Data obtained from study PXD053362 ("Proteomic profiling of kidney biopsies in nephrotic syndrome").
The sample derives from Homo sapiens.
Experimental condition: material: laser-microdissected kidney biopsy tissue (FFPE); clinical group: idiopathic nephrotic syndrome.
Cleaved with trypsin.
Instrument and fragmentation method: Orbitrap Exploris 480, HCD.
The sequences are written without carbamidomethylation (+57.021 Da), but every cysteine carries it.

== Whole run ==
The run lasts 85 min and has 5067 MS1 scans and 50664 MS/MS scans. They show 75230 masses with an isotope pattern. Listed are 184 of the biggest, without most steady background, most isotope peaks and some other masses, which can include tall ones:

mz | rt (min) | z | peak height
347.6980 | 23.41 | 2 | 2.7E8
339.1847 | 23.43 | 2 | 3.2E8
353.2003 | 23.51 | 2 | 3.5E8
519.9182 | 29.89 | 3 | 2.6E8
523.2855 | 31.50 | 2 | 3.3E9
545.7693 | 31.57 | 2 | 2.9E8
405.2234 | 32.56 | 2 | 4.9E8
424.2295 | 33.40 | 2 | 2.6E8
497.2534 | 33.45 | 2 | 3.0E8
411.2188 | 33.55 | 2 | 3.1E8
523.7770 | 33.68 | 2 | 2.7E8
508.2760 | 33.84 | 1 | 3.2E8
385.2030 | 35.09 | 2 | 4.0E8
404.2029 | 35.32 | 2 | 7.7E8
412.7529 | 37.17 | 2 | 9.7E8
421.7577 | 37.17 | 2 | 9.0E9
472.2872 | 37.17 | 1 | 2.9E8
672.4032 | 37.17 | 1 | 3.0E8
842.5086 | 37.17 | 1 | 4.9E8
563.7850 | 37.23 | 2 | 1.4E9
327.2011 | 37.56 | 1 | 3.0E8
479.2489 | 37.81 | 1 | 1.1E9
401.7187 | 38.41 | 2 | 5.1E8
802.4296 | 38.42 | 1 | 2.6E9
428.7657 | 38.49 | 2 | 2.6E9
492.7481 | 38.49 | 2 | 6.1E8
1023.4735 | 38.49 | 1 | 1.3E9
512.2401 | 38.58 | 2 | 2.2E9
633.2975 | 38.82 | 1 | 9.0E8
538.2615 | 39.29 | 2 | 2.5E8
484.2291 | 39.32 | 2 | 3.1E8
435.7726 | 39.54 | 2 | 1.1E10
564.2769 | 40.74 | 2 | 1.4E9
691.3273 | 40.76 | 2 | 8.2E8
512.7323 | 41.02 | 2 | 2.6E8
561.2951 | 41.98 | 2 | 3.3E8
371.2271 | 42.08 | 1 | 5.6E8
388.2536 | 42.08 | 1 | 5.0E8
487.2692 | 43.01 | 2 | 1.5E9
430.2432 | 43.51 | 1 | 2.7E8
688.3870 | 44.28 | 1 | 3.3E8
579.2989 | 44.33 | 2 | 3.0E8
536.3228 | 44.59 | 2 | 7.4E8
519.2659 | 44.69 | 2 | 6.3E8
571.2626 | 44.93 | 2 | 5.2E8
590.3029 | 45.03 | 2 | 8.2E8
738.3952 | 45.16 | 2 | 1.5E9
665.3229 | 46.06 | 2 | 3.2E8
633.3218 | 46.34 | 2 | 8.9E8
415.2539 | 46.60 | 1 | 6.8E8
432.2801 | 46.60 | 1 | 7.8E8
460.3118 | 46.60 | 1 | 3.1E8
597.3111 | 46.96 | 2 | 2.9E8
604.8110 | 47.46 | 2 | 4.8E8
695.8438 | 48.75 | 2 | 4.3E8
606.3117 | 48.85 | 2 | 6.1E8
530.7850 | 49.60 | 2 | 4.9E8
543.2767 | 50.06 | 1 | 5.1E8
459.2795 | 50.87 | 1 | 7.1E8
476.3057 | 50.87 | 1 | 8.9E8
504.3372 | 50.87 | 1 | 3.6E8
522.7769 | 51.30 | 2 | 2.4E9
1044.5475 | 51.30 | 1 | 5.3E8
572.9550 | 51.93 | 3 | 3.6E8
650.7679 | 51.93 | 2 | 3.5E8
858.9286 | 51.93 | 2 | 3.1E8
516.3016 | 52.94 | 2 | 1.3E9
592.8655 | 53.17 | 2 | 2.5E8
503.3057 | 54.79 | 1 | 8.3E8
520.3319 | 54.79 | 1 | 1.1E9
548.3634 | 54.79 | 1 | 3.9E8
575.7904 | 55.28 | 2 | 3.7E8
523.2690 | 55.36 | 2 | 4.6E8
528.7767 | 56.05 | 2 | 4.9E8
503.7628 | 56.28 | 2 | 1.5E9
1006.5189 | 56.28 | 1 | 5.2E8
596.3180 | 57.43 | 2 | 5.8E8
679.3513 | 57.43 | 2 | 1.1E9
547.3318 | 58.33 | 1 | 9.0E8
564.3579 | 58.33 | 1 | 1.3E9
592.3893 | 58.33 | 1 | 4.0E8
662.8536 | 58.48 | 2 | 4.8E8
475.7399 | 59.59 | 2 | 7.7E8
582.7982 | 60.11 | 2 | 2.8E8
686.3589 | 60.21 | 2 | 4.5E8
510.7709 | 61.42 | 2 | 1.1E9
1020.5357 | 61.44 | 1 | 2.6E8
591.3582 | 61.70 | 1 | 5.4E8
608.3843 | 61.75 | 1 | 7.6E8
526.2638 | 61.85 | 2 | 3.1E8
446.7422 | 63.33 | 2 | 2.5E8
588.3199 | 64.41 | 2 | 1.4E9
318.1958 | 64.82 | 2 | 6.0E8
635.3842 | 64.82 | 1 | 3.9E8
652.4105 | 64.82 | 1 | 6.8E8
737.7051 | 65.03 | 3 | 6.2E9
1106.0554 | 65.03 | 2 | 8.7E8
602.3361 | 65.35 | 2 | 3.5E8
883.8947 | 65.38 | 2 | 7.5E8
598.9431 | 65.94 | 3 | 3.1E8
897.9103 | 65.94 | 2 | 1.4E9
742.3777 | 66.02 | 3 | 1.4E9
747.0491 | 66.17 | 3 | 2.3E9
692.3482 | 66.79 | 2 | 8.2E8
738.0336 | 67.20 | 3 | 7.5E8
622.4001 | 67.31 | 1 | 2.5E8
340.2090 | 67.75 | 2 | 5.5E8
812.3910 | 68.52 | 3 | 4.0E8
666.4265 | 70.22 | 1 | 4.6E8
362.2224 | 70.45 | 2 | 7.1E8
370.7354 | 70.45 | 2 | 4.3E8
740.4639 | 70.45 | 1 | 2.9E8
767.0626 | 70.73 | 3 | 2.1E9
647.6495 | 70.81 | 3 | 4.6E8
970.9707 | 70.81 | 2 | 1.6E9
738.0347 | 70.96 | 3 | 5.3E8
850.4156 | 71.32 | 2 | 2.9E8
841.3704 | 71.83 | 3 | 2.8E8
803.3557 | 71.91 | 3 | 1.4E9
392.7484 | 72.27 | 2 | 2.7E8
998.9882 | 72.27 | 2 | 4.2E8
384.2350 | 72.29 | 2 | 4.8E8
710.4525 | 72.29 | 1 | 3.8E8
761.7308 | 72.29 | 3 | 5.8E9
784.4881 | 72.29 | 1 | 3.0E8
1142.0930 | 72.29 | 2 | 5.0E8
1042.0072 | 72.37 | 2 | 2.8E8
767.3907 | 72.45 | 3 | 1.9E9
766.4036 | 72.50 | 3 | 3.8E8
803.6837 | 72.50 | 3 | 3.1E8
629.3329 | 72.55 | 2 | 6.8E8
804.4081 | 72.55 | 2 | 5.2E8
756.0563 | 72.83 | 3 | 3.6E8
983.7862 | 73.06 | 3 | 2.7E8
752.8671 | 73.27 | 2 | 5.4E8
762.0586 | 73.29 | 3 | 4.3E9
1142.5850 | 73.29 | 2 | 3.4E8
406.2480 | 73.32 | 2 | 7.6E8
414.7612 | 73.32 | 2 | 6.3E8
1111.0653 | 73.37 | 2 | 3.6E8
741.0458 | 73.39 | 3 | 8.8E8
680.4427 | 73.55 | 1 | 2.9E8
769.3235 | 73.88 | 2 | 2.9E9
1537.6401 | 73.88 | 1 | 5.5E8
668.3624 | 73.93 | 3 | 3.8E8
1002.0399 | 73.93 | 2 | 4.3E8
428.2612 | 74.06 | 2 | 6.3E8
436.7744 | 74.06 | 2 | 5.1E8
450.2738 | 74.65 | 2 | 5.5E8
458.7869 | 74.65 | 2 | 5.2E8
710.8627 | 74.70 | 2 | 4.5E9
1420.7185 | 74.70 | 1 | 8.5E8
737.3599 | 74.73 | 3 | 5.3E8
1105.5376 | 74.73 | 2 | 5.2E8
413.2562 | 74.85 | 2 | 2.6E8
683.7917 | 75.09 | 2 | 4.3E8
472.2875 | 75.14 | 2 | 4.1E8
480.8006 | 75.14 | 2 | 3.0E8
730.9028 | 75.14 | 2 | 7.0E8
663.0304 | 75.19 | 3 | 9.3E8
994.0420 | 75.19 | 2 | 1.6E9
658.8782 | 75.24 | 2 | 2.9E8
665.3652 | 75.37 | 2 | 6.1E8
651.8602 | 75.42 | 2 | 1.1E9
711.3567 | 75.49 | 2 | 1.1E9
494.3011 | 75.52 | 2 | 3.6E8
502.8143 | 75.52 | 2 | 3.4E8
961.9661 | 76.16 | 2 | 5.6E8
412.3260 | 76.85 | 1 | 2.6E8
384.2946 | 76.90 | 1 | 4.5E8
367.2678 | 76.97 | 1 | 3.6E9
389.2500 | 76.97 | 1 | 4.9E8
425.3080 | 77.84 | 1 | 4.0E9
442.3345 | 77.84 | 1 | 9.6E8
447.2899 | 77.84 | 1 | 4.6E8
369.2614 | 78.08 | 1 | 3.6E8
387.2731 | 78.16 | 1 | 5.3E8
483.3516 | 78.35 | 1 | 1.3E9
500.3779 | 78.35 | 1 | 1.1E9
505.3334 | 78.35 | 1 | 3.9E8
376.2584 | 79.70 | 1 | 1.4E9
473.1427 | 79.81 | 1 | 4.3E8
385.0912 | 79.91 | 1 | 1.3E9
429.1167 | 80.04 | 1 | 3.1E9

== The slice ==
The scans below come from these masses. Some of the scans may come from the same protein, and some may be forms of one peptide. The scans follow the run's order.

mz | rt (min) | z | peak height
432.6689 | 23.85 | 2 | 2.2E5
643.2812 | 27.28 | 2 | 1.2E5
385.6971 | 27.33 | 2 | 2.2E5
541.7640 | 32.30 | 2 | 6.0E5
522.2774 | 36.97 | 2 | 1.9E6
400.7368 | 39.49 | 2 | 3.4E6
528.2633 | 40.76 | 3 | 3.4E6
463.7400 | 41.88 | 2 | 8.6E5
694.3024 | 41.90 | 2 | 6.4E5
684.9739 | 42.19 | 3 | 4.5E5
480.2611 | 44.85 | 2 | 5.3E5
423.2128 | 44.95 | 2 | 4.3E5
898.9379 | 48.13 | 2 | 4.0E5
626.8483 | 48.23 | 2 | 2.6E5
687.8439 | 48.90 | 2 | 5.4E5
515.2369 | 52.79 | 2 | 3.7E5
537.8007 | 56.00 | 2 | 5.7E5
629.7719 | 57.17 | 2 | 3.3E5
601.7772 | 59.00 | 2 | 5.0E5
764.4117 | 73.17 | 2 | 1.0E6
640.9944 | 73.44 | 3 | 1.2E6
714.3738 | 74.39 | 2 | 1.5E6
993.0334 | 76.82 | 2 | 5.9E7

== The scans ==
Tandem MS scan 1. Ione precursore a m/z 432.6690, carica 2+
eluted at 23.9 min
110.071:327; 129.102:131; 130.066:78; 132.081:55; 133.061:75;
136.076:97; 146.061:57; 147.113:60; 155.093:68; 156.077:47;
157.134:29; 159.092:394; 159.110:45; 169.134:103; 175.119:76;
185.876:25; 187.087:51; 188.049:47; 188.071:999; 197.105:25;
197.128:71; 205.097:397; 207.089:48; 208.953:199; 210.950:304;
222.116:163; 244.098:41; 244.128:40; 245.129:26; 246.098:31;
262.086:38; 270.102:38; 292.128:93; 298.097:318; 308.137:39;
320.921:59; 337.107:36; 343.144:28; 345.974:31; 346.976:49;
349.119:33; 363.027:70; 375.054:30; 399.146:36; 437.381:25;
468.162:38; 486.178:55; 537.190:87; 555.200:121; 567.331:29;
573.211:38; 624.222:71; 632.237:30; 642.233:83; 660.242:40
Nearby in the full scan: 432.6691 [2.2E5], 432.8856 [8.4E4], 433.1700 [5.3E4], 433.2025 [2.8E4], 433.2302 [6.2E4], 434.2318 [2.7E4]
Peptide call: HCTSSSW
Assignment confidence: 98%
Source protein: Basement membrane-specific heparan sulfate proteoglycan core protein (HSPG2, P98160)
Peaks accounted for: 205.097 (y1) | 159.092 (Imm-W) | 110.071 (Imm-H) | 298.097 (b2) | 555.200 (b5-H2O) | 292.128 (y2) | 642.233 (b6-H2O) | 486.178 (b4) | 187.087 (y1-H2O) | 660.242 (b6) | 573.211 (b5) | 270.102 (a2) | 468.162 (b4-H2O) | 399.146 (b3) | 349.119 (internal-CTS)

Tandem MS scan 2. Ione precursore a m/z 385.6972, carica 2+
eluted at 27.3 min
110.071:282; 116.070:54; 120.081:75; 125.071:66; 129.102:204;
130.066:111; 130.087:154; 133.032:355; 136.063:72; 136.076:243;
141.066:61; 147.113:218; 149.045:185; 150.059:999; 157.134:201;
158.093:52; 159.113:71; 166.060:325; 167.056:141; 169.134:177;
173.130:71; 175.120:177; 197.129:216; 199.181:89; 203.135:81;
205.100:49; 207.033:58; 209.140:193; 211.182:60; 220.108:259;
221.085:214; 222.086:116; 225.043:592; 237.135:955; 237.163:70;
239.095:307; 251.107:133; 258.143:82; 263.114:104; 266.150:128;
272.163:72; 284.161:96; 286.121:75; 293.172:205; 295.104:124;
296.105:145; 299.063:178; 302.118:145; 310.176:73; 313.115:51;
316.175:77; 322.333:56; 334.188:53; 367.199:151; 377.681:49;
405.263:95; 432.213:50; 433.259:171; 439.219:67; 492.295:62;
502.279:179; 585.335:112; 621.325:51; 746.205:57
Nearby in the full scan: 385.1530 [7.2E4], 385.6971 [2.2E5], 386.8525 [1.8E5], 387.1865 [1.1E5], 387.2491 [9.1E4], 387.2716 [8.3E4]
Peptide call: VHPVSTM
Assignment confidence: 95%
Source protein: L-lactate dehydrogenase A chain (LDHA, P00338) (or a close relative)
Peaks accounted for: 150.059 (y1) | 237.135 (b2) | 110.071 (Imm-H) | 209.140 (a2) | 502.279 (b5-H2O) | 433.259 (b4) | 251.107 (y2) | 266.150 (internal-PVS-H2O) | 284.161 (internal-PVS) | 405.263 (a4) | 316.175 (b3-H2O) | 334.188 (b3)

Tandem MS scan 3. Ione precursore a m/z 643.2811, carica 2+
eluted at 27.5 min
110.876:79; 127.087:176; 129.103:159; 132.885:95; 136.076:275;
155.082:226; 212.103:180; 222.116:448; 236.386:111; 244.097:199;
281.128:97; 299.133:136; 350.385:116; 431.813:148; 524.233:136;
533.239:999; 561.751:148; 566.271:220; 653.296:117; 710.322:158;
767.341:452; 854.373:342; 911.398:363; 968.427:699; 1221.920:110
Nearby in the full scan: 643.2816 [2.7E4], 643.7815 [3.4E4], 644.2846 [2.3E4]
Peptide call: YGPGGSGGSGGYGGR
Assignment confidence: 99%
Source protein: Heterogeneous nuclear ribonucleoproteins A2/B1 (HNRNPA2B1, P22626)
Peaks accounted for: 533.239 (y13^2+) | 968.427 (y12) | 767.341 (y9) | 911.398 (y11) | 854.373 (y10) | 136.076 (Imm-Y) | 155.082 (internal-GP) | 566.271 (y6) | 212.103 (internal-GPG) | 127.087 (internal-GP-CO) | 710.322 (y8) | 561.751 (y14^2+) | 299.133 (internal-PGGS) | 524.233 (y13-H2O^2+) | 653.296 (y7)

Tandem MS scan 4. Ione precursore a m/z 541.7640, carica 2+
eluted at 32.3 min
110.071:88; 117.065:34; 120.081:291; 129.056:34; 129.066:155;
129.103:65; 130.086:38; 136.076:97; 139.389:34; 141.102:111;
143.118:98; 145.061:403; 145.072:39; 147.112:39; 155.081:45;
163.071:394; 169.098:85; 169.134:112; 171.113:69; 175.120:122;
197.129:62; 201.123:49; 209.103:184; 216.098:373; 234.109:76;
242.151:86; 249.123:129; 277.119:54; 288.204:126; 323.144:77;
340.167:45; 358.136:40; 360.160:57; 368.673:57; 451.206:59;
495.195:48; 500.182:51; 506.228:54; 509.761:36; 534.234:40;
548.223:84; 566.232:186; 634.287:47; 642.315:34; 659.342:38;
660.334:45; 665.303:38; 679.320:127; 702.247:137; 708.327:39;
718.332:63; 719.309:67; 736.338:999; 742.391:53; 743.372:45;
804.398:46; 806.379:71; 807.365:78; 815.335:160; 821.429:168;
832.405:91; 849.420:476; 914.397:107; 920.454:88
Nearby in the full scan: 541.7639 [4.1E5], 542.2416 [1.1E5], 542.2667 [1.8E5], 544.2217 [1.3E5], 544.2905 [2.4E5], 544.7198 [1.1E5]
Peptide call: AHNQDLGLAGS
Assignment confidence: 99%
Source protein: Collagen alpha-2(IV) chain (COL4A2, P08572) (or a close relative)
Peaks accounted for: 736.338 (b7) | 849.420 (b8) | 145.061 (y2-H2O) | 163.071 (y2) | 216.098 (y3-H2O) | 566.232 (b5) | 209.103 (b2) | 821.429 (a8) | 129.066 (internal-AG) | 679.320 (b6) | 143.118 (internal-LG-CO) | 832.405 (b8-NH3) | 110.071 (Imm-H) | 920.454 (b9) | 242.151 (internal-GLA) | 548.223 (b5-H2O) | 323.144 (b3) | 234.109 (y3) | 171.113 (internal-LG) | 719.309 (b7-NH3) | 718.332 (b7-H2O) | 451.206 (b4) | 360.160 (b7-NH3^2+) | 368.673 (b7^2+) | 495.195 (internal-HNQD) | 340.167 (b6^2+) | 358.136 (internal-NQD)

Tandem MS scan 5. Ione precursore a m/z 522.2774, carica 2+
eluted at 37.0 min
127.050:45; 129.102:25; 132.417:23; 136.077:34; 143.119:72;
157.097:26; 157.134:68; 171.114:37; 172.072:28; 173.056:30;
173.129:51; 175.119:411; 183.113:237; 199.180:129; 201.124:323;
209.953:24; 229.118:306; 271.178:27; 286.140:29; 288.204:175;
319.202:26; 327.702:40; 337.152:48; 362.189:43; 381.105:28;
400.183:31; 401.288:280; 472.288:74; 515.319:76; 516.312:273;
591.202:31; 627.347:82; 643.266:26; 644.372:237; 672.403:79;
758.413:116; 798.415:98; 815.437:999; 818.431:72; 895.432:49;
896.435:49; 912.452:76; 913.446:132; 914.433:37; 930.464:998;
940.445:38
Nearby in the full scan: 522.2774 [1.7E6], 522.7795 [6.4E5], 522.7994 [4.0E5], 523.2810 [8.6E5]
Peptide call: LDGNQDLIR
Assignment confidence: 99%
Source protein: Isocitrate dehydrogenase [NADP], mitochondrial (IDH2, P48735)
Peaks accounted for: 815.437 (y7) | 930.464 (y8) | 175.119 (y1) | 201.124 (a2) | 229.118 (b2) | 401.288 (y3) | 516.312 (y4) | 644.372 (y5) | 288.204 (y2) | 913.446 (y8-NH3) | 758.413 (y6) | 798.415 (y7-NH3) | 627.347 (y5-NH3) | 912.452 (y8-H2O) | 400.183 (b4) | 173.056 (internal-DG) | 286.140 (b3) | 172.072 (internal-GN) | 271.178 (y2-NH3) | 643.266 (b6)

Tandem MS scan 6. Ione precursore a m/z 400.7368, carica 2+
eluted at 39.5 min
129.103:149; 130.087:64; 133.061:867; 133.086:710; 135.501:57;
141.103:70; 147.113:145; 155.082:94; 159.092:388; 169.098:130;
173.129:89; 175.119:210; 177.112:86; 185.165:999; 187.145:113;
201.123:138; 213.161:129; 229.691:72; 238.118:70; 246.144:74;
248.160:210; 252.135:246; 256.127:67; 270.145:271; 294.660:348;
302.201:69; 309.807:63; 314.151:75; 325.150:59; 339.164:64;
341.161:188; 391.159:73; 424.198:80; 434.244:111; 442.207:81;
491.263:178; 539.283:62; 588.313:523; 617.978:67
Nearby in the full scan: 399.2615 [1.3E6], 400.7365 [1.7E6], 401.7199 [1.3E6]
Peptide call: LVPGWTK
Assignment confidence: 98%
Source protein: Isocitrate dehydrogenase [NADP], mitochondrial (IDH2, P48735)
Peaks accounted for: 185.165 (a2) | 588.313 (y5) | 159.092 (Imm-W) | 294.660 (y5^2+) | 248.160 (y2) | 341.161 (internal-PGW) | 491.263 (y4) | 129.103 (y1-H2O) | 147.113 (y1) | 213.161 (b2) | 434.244 (y3) | 155.082 (internal-PG) | 442.207 (internal-PGWT) | 130.087 (y1-NH3)

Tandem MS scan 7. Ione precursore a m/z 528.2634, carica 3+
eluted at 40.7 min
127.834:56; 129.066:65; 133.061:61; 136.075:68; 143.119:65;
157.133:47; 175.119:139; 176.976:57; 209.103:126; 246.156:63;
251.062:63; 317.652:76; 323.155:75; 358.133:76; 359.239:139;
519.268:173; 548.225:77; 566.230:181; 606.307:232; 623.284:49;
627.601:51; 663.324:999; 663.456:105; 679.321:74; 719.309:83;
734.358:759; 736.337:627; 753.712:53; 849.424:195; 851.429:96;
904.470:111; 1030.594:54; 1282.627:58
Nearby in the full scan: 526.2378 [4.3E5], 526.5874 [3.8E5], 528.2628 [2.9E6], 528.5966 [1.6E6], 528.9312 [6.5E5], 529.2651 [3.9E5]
Against scan 4, the neutral mass is about 500.25 Da heavier. The peaks in common include that scan's b2, b5, b6, b7 and b8. Moved by the same mass: that scan's y2 to 663.324 (y6 here), y3 to 734.358 (y7 here).
Peptide call: AHNQDLGLAGSCLAR
Assignment confidence: 99%
Source protein: Collagen alpha-2(IV) chain (COL4A2, P08572)
Peaks accounted for: 663.324 (y6) | 734.358 (y7) | 736.337 (b7) | 606.307 (y5) | 849.424 (b8) | 566.230 (b5) | 519.268 (y4) | 359.239 (y3) | 175.119 (y1) | 209.103 (b2) | 904.470 (y9) | 719.309 (b7-NH3) | 548.225 (b5-H2O) | 323.155 (y6-H2O^2+) | 679.321 (b6) | 129.066 (internal-AG) | 246.156 (y2)

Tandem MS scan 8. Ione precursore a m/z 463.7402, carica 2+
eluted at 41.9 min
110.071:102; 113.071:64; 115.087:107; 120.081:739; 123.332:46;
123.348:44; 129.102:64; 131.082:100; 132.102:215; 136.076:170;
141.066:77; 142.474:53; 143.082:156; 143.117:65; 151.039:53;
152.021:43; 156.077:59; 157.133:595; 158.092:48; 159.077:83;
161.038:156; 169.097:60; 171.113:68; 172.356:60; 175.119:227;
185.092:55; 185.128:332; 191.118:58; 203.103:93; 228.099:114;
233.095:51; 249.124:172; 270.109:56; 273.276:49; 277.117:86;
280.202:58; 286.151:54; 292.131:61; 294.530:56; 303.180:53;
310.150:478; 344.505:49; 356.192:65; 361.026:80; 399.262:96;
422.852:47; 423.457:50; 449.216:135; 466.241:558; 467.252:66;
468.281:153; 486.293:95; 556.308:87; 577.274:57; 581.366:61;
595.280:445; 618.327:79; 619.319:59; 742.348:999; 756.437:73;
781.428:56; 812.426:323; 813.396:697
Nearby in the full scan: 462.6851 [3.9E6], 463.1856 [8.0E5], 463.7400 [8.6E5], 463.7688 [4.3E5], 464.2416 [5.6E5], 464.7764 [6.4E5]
Peptide call: LAFEYQR
Assignment confidence: 99%
Source protein: 2-oxoadipate dehydrogenase complex component E1 (DHTKD1, Q96HY7)
Peaks accounted for: 742.348 (y5) | 120.081 (Imm-F) | 813.396 (y6) | 157.133 (a2) | 466.241 (y3) | 595.280 (y4) | 185.128 (b2) | 175.119 (y1) | 249.124 (internal-FE-CO) | 136.076 (Imm-Y) | 449.216 (y3-NH3) | 277.117 (internal-FE) | 292.131 (internal-YQ) | 577.274 (y4-H2O) | 286.151 (y2-NH3) | 303.180 (y2) | 158.092 (y1-NH3)

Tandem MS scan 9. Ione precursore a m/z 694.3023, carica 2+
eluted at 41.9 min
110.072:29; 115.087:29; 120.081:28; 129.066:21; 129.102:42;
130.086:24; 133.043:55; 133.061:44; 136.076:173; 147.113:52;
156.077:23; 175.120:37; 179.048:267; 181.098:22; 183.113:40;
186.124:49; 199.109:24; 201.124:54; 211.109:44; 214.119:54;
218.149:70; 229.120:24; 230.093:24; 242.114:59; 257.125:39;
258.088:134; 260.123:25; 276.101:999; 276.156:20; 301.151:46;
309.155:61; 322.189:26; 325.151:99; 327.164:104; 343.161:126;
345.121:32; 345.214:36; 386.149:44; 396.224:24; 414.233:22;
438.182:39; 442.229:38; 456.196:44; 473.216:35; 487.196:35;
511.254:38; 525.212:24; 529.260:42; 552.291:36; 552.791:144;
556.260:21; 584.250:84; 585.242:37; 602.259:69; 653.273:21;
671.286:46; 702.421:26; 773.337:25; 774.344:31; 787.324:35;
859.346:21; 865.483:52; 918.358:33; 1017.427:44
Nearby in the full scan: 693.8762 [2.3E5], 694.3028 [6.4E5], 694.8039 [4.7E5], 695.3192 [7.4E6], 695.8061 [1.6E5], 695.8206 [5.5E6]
Peptide call: EVNVSPCPTQPC
Assignment confidence: 99%
Source protein: NPC intracellular cholesterol transporter 2 (NPC2, P61916)
Peaks accounted for: 276.101 (y2) | 179.048 (y1) | 343.161 (b3) | 327.164 (internal-PTQ) | 325.151 (b3-H2O) | 584.250 (y5-H2O) | 602.259 (y5) | 309.155 (internal-PTQ-H2O) | 133.043 (Imm-C(cam)) | 214.119 (internal-VN) | 201.124 (a2) | 186.124 (internal-VN-CO) | 301.151 (internal-NVS) | 386.149 (y3-H2O) | 211.109 (b2-H2O) | 529.260 (b5) | 442.229 (b4) | 511.254 (b5-H2O) | 487.196 (y4-H2O) | 345.121 (internal-SPC) | 229.120 (b2) | 199.109 (internal-PT) | 181.098 (internal-PT-H2O) | 414.233 (a4) | 859.346 (y7)

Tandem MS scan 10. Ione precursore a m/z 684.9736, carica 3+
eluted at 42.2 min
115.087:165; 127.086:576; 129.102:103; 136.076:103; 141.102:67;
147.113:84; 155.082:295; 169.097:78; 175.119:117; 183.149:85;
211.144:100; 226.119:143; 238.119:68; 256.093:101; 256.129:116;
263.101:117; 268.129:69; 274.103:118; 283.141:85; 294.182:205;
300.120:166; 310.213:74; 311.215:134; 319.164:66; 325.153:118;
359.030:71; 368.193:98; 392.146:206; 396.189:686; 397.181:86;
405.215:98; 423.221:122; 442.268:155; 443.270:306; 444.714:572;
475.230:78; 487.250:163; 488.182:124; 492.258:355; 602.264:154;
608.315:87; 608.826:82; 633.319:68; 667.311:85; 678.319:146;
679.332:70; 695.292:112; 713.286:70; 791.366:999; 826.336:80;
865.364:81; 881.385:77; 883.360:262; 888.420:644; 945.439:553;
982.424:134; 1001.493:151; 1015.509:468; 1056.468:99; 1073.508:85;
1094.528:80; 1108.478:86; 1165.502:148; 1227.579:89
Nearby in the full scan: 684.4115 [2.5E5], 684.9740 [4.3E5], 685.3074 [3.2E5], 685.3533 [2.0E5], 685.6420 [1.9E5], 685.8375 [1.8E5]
Peptide call: GPP[Oxidation]GAP[Oxidation]GEMGPQGPP[Oxidation]GEP[Oxidation]GFR
Assignment confidence: 70%
Source protein: Collagen alpha-2(IV) chain (COL4A2, P08572), if the peptide is right
Peaks accounted for: 791.366 (y7) | 396.189 (b5) | 888.420 (y8) | 127.086 (a2) | 444.714 (y8^2+) | 945.439 (y9) | 492.258 (y4) | 155.082 (b2) | 883.360 (b10) | 300.120 (internal-P[Oxidation]GE) | 1165.502 (b13) | 678.319 (y6) | 226.119 (internal-PQ) | 488.182 (internal-P[Oxidation]GEMG) | 325.153 (b4) | 175.119 (y1) | 695.292 (b8) | 1056.468 (y10-NH3) | 368.193 (a5) | 1227.579 (y12) | 1108.478 (b12) | 283.141 (internal-GPQ) | 1073.508 (y10) | 865.364 (b10-H2O) | 826.336 (b9) | 475.230 (y4-NH3) | 268.129 (b3) | 238.119 (y4-NH3^2+)

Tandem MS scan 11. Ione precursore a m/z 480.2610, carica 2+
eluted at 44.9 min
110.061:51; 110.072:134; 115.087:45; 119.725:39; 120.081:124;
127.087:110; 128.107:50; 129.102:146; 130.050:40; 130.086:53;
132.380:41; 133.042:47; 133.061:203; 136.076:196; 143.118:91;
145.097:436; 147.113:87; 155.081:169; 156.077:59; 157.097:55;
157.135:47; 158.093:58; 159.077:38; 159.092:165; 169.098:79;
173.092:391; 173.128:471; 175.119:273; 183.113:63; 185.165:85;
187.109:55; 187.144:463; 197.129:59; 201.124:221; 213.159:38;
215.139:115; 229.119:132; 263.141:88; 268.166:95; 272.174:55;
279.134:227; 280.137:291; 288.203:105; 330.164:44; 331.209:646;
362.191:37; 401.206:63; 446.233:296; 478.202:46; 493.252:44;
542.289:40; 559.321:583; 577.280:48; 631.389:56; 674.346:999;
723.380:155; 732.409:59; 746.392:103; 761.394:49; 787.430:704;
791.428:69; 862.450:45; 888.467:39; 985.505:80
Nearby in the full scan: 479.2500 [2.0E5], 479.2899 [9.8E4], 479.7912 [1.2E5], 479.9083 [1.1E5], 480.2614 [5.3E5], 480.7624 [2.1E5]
Peptide call: ATLDIDGVR
Assignment confidence: 99%
Source protein: Gephyrin (GPHN, Q9NQX3)
Peaks accounted for: 674.346 (y6) | 787.430 (y7) | 331.209 (y3) | 559.321 (y5) | 187.144 (internal-TL-CO) | 145.097 (a2) | 173.092 (b2) | 446.233 (y4) | 175.119 (y1) | 201.124 (internal-LD-CO) | 155.081 (b2-H2O) | 129.102 (internal-GV-CO) | 229.119 (internal-LD) | 215.139 (internal-TL) | 268.166 (b3-H2O) | 401.206 (b4) | 197.129 (internal-TL-H2O) | 158.093 (y1-NH3) | 157.097 (internal-GV) | 330.164 (internal-TLD) | 542.289 (y5-NH3) | 888.467 (y8)

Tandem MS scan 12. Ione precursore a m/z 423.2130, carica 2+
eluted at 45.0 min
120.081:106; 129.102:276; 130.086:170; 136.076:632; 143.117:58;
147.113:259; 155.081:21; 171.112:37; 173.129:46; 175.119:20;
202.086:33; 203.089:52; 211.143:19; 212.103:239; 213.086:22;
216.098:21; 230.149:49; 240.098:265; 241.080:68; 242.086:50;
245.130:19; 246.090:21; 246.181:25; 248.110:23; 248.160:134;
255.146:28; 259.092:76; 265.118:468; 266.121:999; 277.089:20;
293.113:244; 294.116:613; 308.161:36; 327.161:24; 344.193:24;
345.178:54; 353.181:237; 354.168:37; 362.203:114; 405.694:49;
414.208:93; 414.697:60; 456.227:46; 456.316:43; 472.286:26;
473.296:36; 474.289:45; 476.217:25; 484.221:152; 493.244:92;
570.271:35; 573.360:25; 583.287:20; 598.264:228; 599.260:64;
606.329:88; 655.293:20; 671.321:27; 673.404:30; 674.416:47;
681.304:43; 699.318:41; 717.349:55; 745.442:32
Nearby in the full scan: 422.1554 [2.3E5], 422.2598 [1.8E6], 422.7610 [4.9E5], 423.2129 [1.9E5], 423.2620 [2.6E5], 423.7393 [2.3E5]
Peptide call: QE[Dehydrated]LVSCK
Assignment confidence: 90%
Source protein: Protein SPMIP1 (SPMIP1, A0A1B0GUX0)
Peaks accounted for: 129.102 (y1-H2O) | 240.098 (b2) | 147.113 (y1) | 212.103 (a2) | 353.181 (b3) | 130.086 (y1-NH3) | 414.208 (parent-H2O^2+) | 493.244 (y4) | 606.329 (y5) | 414.697 (parent-NH3^2+) | 681.304 (b6-H2O) | 699.318 (b6) | 671.321 (a6) | 476.217 (y4-NH3)

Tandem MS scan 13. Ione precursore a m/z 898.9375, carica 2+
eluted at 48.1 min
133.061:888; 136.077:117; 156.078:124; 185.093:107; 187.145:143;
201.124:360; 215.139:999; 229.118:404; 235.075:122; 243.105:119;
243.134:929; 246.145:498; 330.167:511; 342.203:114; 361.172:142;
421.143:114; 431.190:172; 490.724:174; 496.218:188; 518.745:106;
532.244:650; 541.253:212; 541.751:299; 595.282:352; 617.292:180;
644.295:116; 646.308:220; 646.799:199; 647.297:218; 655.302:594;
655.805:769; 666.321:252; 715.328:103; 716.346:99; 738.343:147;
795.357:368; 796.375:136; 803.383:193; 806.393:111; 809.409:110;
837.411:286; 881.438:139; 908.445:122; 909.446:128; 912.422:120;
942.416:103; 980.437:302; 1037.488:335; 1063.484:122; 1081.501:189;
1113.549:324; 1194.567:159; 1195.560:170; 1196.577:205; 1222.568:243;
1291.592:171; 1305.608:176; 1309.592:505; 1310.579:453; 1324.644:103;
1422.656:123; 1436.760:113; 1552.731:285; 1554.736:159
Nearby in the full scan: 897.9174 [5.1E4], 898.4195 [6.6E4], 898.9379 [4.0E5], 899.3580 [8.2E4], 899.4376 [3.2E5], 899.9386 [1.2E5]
Peptide call: IEPSSSHVAEGQTLDLN
Assignment confidence: 99%
Source protein: Basement membrane-specific heparan sulfate proteoglycan core protein (HSPG2, P98160)
Peaks accounted for: 215.139 (a2) | 243.134 (b2) | 133.061 (y1) | 330.167 (internal-TLD) | 246.145 (y2) | 229.118 (y2-NH3) | 595.282 (internal-PSSSHV) | 1037.488 (b10) | 837.411 (b8) | 1222.568 (b12) | 496.218 (internal-PSSSH) | 1305.608 (b13-H2O) | 1554.736 (y15) | 738.343 (b7) | 361.172 (y3) | 909.446 (b9 isotope) | 908.445 (b9) | 342.203 (internal-LDL)

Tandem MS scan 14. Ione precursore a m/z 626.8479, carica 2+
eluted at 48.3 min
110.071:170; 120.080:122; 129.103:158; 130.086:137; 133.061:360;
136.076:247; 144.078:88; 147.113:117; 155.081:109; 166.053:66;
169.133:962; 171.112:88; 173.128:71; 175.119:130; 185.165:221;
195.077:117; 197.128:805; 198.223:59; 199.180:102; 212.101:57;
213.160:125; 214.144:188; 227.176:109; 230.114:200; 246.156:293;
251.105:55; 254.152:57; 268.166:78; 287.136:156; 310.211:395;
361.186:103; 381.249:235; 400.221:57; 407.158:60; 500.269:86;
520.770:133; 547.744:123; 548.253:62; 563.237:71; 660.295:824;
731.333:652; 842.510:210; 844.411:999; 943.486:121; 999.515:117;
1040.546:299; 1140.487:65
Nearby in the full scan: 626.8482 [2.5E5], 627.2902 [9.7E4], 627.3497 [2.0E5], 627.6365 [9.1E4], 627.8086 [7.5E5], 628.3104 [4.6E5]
Peptide call: LVPVIAPSDDAR
Assignment confidence: 99%
Source protein: Filamin-B (FLNB, O75369)
Peaks accounted for: 844.411 (y8) | 169.133 (internal-VP-CO) | 660.295 (y6) | 197.128 (internal-VP) | 731.333 (y7) | 310.211 (b3) | 1040.546 (y10) | 246.156 (y2) | 381.249 (internal-PVIA) | 185.165 (a2) | 520.770 (y10^2+) | 175.119 (y1) | 213.160 (b2) | 943.486 (y9) | 361.186 (y3) | 563.237 (y5)

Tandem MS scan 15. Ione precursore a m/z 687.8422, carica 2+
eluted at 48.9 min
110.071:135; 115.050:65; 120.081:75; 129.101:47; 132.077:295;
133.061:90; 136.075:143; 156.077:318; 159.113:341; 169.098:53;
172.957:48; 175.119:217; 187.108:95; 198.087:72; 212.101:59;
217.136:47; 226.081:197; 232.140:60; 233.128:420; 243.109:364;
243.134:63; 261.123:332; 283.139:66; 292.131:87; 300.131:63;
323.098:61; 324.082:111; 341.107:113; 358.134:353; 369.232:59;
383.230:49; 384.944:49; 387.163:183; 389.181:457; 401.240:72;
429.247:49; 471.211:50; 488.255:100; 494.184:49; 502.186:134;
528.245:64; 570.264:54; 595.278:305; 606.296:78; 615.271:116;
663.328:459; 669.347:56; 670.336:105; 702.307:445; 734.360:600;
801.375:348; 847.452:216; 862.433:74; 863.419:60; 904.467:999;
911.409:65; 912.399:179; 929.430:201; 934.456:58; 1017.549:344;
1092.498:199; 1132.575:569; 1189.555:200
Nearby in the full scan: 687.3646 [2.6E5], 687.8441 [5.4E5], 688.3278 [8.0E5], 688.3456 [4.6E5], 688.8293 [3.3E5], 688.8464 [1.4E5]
Against scan 7, this peptide measures about 208.10 Da lighter. The peaks in common include that scan's y1, y5, y6, y7 and y9. Shifted by that mass: scan 7's b5 to 358.134 (b3 here), b6 to 471.211 (b4 here), b7 to 528.245 (b5 here).
Peptide call: NQDLGLAGSCLAR
Assignment confidence: 99%
Source protein: Collagen alpha-2(IV) chain (COL4A2, P08572)
Peaks accounted for: 904.467 (y9) | 734.360 (y7) | 1132.575 (y11) | 663.328 (y6) | 243.109 (b2) | 358.134 (b3) | 1017.549 (y10) | 175.119 (y1) | 847.452 (y8) | 226.081 (b2-NH3) | 341.107 (b3-NH3) | 606.296 (y5) | 528.245 (b5) | 471.211 (b4)

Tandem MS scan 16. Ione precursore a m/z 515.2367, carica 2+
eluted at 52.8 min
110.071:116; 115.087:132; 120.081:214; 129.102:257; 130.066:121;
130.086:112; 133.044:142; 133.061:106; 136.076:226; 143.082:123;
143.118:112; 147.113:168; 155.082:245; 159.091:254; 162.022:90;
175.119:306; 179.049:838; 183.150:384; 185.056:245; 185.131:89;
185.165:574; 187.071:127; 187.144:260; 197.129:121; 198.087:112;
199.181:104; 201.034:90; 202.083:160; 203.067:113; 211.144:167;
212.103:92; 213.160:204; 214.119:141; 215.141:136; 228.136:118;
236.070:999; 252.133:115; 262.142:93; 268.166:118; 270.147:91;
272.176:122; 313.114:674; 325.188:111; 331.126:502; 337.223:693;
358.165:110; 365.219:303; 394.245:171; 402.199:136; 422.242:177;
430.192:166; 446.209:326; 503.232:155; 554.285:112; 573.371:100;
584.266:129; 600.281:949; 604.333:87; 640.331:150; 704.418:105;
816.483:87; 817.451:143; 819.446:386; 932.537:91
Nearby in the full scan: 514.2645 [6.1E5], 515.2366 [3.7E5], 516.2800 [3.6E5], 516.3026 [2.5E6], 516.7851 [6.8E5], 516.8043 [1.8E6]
Peptide call: DSQVPGPIGC
Assignment confidence: 99%
Source protein: Basement membrane-specific heparan sulfate proteoglycan core protein (HSPG2, P98160)
Peaks accounted for: 236.070 (y2) | 600.281 (y6) | 179.049 (y1) | 313.114 (b3-H2O) | 331.126 (b3) | 446.209 (y4) | 365.219 (internal-PGPI) | 185.056 (b2-H2O) | 422.242 (internal-PGPIG) | 430.192 (b4) | 503.232 (y5) | 133.044 (Imm-C(cam)) | 402.199 (a4) | 584.266 (b6) | 268.166 (internal-GPI) | 252.133 (internal-PGP) | 203.067 (b2) | 325.188 (internal-QVP)

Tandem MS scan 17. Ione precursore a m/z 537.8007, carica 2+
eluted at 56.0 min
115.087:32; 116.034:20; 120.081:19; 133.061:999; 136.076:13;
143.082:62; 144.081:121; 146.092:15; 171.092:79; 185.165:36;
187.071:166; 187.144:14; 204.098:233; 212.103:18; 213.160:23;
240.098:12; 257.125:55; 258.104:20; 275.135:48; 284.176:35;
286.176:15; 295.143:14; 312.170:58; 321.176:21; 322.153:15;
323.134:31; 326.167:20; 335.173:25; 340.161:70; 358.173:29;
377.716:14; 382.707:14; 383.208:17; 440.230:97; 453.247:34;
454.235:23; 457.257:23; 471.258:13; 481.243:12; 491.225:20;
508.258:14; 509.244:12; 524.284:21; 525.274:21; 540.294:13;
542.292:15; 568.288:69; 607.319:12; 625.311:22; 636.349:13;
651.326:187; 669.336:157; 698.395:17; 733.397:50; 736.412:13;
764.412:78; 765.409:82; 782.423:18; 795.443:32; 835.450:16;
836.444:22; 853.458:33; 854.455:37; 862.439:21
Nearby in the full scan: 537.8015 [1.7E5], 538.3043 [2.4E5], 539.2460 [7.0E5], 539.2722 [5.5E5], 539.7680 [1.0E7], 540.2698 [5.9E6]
Peptide call: VIEPSFGLGR
Assignment confidence: 40%
Source protein: Glycine--tRNA ligase (GARS1, P41250), if the peptide is right
Peaks accounted for: 733.397 (y7) | 185.165 (a2) | 213.160 (b2) | 862.439 (y8) | 120.081 (Imm-F) | 636.349 (y6)

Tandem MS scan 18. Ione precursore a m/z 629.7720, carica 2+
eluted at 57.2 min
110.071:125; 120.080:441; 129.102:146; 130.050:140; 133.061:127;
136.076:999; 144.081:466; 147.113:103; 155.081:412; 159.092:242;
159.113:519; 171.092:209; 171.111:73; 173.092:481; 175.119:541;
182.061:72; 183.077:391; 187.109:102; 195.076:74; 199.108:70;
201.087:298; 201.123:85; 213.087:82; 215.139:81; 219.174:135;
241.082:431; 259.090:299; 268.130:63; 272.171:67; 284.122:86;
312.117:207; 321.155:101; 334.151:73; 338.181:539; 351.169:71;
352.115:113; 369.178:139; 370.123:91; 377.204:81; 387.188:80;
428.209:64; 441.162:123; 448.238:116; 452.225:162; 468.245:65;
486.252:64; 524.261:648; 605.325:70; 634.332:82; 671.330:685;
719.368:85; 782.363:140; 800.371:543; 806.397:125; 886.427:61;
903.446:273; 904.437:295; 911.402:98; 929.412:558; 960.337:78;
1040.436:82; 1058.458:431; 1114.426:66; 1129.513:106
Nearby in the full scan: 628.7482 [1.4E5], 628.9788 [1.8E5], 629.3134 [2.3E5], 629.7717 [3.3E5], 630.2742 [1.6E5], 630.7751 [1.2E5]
Peptide call: EAEEEFWYR
Assignment confidence: 99%
Source protein: NADH dehydrogenase [ubiquinone] 1 beta subcomplex subunit 9 (NDUFB9, Q9Y6M9)
Peaks accounted for: 136.076 (Imm-Y) | 671.330 (y4) | 524.261 (y3) | 929.412 (y6) | 800.371 (y5) | 175.119 (y1) | 338.181 (y2) | 173.092 (a2) | 120.080 (Imm-F) | 241.082 (internal-EE-H2O) | 1058.458 (y7) | 183.077 (b2-H2O) | 259.090 (internal-EE) | 201.087 (b2) | 159.092 (Imm-W) | 312.117 (b3-H2O) | 782.363 (y5-H2O) | 441.162 (b4-H2O) | 321.155 (y2-NH3) | 911.402 (y6-H2O)

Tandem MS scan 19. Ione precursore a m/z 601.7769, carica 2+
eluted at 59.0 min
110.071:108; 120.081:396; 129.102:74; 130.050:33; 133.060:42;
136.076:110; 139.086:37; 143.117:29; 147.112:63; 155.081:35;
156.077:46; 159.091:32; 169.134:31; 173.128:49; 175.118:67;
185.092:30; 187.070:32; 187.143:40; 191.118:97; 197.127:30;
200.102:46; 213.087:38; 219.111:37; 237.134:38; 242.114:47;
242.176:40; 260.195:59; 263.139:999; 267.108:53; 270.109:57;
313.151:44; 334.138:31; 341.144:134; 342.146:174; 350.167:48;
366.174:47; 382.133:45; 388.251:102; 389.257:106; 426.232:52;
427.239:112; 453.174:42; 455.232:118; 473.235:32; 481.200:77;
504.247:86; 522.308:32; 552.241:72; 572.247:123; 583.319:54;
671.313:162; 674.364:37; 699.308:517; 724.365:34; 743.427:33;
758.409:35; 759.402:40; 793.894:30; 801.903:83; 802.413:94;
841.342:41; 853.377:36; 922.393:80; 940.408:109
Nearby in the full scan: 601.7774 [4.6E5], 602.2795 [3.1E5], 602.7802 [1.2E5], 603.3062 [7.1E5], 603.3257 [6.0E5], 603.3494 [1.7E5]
Peptide call: FADEHVPGSPF
Assignment confidence: 95%
Source protein: Filamin-B (FLNB, O75369)
Peaks accounted for: 263.139 (y2) | 699.308 (b6) | 120.081 (Imm-F) | 671.313 (a6) | 341.144 (b6-H2O^2+) | 940.408 (b9) | 110.071 (Imm-H) | 191.118 (a2) | 504.247 (y5) | 922.393 (b9-H2O) | 481.200 (internal-DEHV) | 267.108 (internal-EH) | 350.167 (y3) | 242.114 (internal-PGS) | 366.174 (internal-EHV) | 382.133 (internal-DEH) | 237.134 (internal-HV) | 219.111 (b2) | 853.377 (b8) | 155.081 (internal-PG) | 187.070 (internal-AD) | 169.134 (internal-VP-CO) | 334.138 (b3) | 185.092 (internal-SP) | 197.127 (internal-VP)

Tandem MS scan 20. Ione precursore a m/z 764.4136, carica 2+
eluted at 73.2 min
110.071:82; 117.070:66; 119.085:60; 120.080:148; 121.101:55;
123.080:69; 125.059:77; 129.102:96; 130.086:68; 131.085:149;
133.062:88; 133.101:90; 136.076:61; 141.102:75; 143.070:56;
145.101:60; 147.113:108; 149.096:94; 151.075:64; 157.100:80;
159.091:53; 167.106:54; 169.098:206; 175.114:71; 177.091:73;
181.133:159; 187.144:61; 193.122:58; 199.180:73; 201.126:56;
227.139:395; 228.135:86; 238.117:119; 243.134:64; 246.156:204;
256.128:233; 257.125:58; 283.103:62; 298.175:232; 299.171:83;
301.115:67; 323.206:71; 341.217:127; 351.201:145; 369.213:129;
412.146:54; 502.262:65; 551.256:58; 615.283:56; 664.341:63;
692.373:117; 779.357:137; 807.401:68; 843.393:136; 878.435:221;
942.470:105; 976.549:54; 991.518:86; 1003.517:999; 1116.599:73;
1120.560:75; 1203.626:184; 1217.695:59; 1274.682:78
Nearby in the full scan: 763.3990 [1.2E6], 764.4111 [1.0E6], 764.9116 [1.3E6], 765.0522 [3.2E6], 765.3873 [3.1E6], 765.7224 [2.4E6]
Peptide call: GVPASLPVDFAIDAR
Assignment confidence: 99%
Source protein: Filamin-B (FLNB, O75369)
Peaks accounted for: 1003.517 (y9) | 256.128 (internal-PAS) | 298.175 (internal-SLP) | 246.156 (y2) | 1203.626 (y11) | 120.080 (Imm-F) | 369.213 (internal-PASL) | 238.117 (internal-PAS-H2O) | 692.373 (y6) | 129.102 (a2) | 157.100 (b2) | 1274.682 (y12) | 1116.599 (y10) | 807.401 (y7) | 502.262 (y9^2+)

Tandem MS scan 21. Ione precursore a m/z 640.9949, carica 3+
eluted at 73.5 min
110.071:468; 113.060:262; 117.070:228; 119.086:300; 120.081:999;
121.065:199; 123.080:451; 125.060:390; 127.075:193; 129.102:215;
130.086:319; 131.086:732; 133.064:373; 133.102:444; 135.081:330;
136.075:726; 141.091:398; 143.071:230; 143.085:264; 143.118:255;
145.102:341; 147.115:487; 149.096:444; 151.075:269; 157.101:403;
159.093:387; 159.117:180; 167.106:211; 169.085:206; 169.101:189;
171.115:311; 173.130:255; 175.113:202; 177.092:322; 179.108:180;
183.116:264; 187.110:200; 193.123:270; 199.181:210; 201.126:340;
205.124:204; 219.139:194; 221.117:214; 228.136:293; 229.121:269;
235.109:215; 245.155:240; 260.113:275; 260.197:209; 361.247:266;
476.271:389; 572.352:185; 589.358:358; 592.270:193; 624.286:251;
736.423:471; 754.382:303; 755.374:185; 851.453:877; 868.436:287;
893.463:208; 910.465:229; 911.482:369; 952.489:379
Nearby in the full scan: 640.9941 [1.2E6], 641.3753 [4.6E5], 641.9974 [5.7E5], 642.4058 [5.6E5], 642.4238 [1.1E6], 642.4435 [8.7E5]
Peptide call: LNEHFLNTTDFLDTIK
Assignment confidence: 99%
Source protein: Isocitrate dehydrogenase [NADP], mitochondrial (IDH2, P48735)
Peaks accounted for: 120.081 (Imm-F) | 851.453 (y7) | 147.115 (y1) | 736.423 (y6) | 110.071 (Imm-H) | 476.271 (y4) | 952.489 (y8) | 589.358 (y5) | 130.086 (y1-NH3) | 754.382 (b6) | 228.136 (b2) | 868.436 (b7) | 361.247 (y3) | 624.286 (b5-NH3) | 129.102 (y1-H2O) | 260.197 (y2)

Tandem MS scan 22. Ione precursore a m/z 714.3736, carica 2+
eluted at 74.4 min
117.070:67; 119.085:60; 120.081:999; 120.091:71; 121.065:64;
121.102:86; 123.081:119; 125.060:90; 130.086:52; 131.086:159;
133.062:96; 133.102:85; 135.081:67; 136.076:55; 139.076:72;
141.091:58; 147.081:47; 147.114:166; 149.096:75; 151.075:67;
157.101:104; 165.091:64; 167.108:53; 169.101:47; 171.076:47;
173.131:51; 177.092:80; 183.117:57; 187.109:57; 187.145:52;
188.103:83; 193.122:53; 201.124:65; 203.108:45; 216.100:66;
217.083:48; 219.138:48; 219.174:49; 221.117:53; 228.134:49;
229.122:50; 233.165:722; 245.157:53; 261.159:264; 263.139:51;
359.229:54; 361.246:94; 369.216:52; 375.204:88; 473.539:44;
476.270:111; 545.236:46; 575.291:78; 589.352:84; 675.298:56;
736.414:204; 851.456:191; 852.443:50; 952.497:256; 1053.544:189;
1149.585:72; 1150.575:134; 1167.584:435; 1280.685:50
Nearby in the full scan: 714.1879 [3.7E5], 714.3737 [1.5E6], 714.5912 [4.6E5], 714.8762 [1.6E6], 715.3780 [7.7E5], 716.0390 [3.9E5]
Relative to scan 21, the neutral mass is about 493.23 Da lighter. The peaks in common include that scan's y1, y3, y4, y5, y6, y7 and y8. Shifted by that mass: scan 21's b6 to 261.159 (b2 here), b7 to 375.204 (b3 here).
Peptide call: FLNTTDFLDTIK
Assignment confidence: 99%
Source protein: Isocitrate dehydrogenase [NADP], mitochondrial (IDH2, P48735)
Peaks accounted for: 120.081 (Imm-F) | 233.165 (a2) | 1167.584 (y10) | 261.159 (b2) | 952.497 (y8) | 736.414 (y6) | 851.456 (y7) | 1053.544 (y9) | 147.114 (y1) | 1150.575 (y10-NH3) | 476.270 (y4) | 361.246 (y3) | 375.204 (b3) | 589.352 (y5) | 188.103 (internal-NT-CO) | 575.291 (y10-H2O^2+) | 1149.585 (y10-H2O) | 216.100 (internal-NT) | 675.298 (b6-NH3) | 130.086 (y1-NH3) | 1280.685 (y11) | 228.134 (internal-LN) | 217.083 (internal-TD)

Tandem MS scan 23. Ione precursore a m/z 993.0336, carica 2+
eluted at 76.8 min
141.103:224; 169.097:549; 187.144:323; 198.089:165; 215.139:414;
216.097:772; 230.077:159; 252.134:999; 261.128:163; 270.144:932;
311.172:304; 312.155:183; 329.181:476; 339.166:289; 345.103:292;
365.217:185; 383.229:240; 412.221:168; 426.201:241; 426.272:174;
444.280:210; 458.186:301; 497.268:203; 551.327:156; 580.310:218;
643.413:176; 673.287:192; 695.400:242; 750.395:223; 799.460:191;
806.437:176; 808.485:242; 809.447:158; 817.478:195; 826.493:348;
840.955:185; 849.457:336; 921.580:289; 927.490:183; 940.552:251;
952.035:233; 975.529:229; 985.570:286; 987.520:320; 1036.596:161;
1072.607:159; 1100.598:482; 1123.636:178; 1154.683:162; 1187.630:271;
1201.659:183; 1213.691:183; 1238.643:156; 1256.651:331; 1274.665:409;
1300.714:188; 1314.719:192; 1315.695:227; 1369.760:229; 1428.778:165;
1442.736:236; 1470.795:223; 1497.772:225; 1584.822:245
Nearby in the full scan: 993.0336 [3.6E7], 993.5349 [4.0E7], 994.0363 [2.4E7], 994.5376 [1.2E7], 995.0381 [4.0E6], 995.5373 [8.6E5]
Peptide call: TINLEKLTEVTWIDGGPV
Assignment confidence: 25%
Source protein: Probable maltase-glucoamylase 2 (MGAM2, Q2M2H8), if the peptide is right
Peaks accounted for: 329.181 (b3) | 215.139 (b2) | 187.144 (a2) | 311.172 (b3-H2O) | 426.201 (y5-H2O) | 312.155 (b3-NH3) | 1123.636 (b10-H2O) | 1428.778 (b12)

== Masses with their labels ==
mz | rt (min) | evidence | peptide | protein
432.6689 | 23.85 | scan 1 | HCTSSSW | HSPG2
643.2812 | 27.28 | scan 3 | YGPGGSGGSGGYGGR | HNRNPA2B1
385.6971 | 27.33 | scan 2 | VHPVSTM | LDHA (or a close relative)
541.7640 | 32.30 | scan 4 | AHNQDLGLAGS | COL4A2 (or a close relative)
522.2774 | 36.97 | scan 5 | LDGNQDLIR | IDH2
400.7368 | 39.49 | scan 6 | LVPGWTK | IDH2
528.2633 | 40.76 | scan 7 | AHNQDLGLAGSCLAR | COL4A2
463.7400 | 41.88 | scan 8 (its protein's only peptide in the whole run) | LAFEYQR | DHTKD1 (rests on one peptide)
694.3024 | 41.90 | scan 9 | EVNVSPCPTQPC | NPC2
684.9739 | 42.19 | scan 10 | GPP[Oxidation]GAP[Oxidation]GEMGPQGPP[Oxidation]GEP[Oxidation]GFR (uncertain) | COL4A2, if the peptide is right
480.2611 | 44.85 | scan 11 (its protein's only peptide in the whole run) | ATLDIDGVR | GPHN (rests on one peptide)
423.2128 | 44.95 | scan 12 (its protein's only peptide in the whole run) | QE[Dehydrated]LVSCK | SPMIP1 (rests on one peptide)
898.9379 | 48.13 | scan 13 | IEPSSSHVAEGQTLDLN | HSPG2
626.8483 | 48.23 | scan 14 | LVPVIAPSDDAR | FLNB
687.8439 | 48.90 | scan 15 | NQDLGLAGSCLAR | COL4A2
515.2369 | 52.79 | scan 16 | DSQVPGPIGC | HSPG2
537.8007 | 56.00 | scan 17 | VIEPSFGLGR (only a guess) | GARS1, if the peptide is right
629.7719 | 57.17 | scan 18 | EAEEEFWYR | NDUFB9
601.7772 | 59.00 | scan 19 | FADEHVPGSPF | FLNB
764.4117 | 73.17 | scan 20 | GVPASLPVDFAIDAR | FLNB
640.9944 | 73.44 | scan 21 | LNEHFLNTTDFLDTIK | IDH2
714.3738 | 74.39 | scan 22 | FLNTTDFLDTIK | IDH2
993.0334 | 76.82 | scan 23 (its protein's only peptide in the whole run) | TINLEKLTEVTWIDGGPV (only a guess) | MGAM2, if the peptide is right (rests on one peptide)

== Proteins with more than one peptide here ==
- Scans 1, 13 and 16: 3 peptides of Basement membrane-specific heparan sulfate proteoglycan core protein (HSPG2, P98160). These scans cover residues 932-938, 1266-1275 and 2156-2172 of its 4391 residues.
- Scans 4, 7 and 15: 3 peptides of Collagen alpha-2(IV) chain (COL4A2, P08572). These scans cover residues 1526-1540 of its 1712 residues. 1 of the peptides could also come from a close relative. Scan 10 may belong here too.
- Scans 5, 6, 21 and 22: 4 peptides of Isocitrate dehydrogenase [NADP], mitochondrial (IDH2, P48735). These scans cover residues 160-166, 385-393 and 427-442 of its 452 residues.
- Scans 14, 19 and 20: 3 peptides of Filamin-B (FLNB, O75369). These scans cover residues 1531-1545, 2075-2085 and 2277-2288 of its 2602 residues.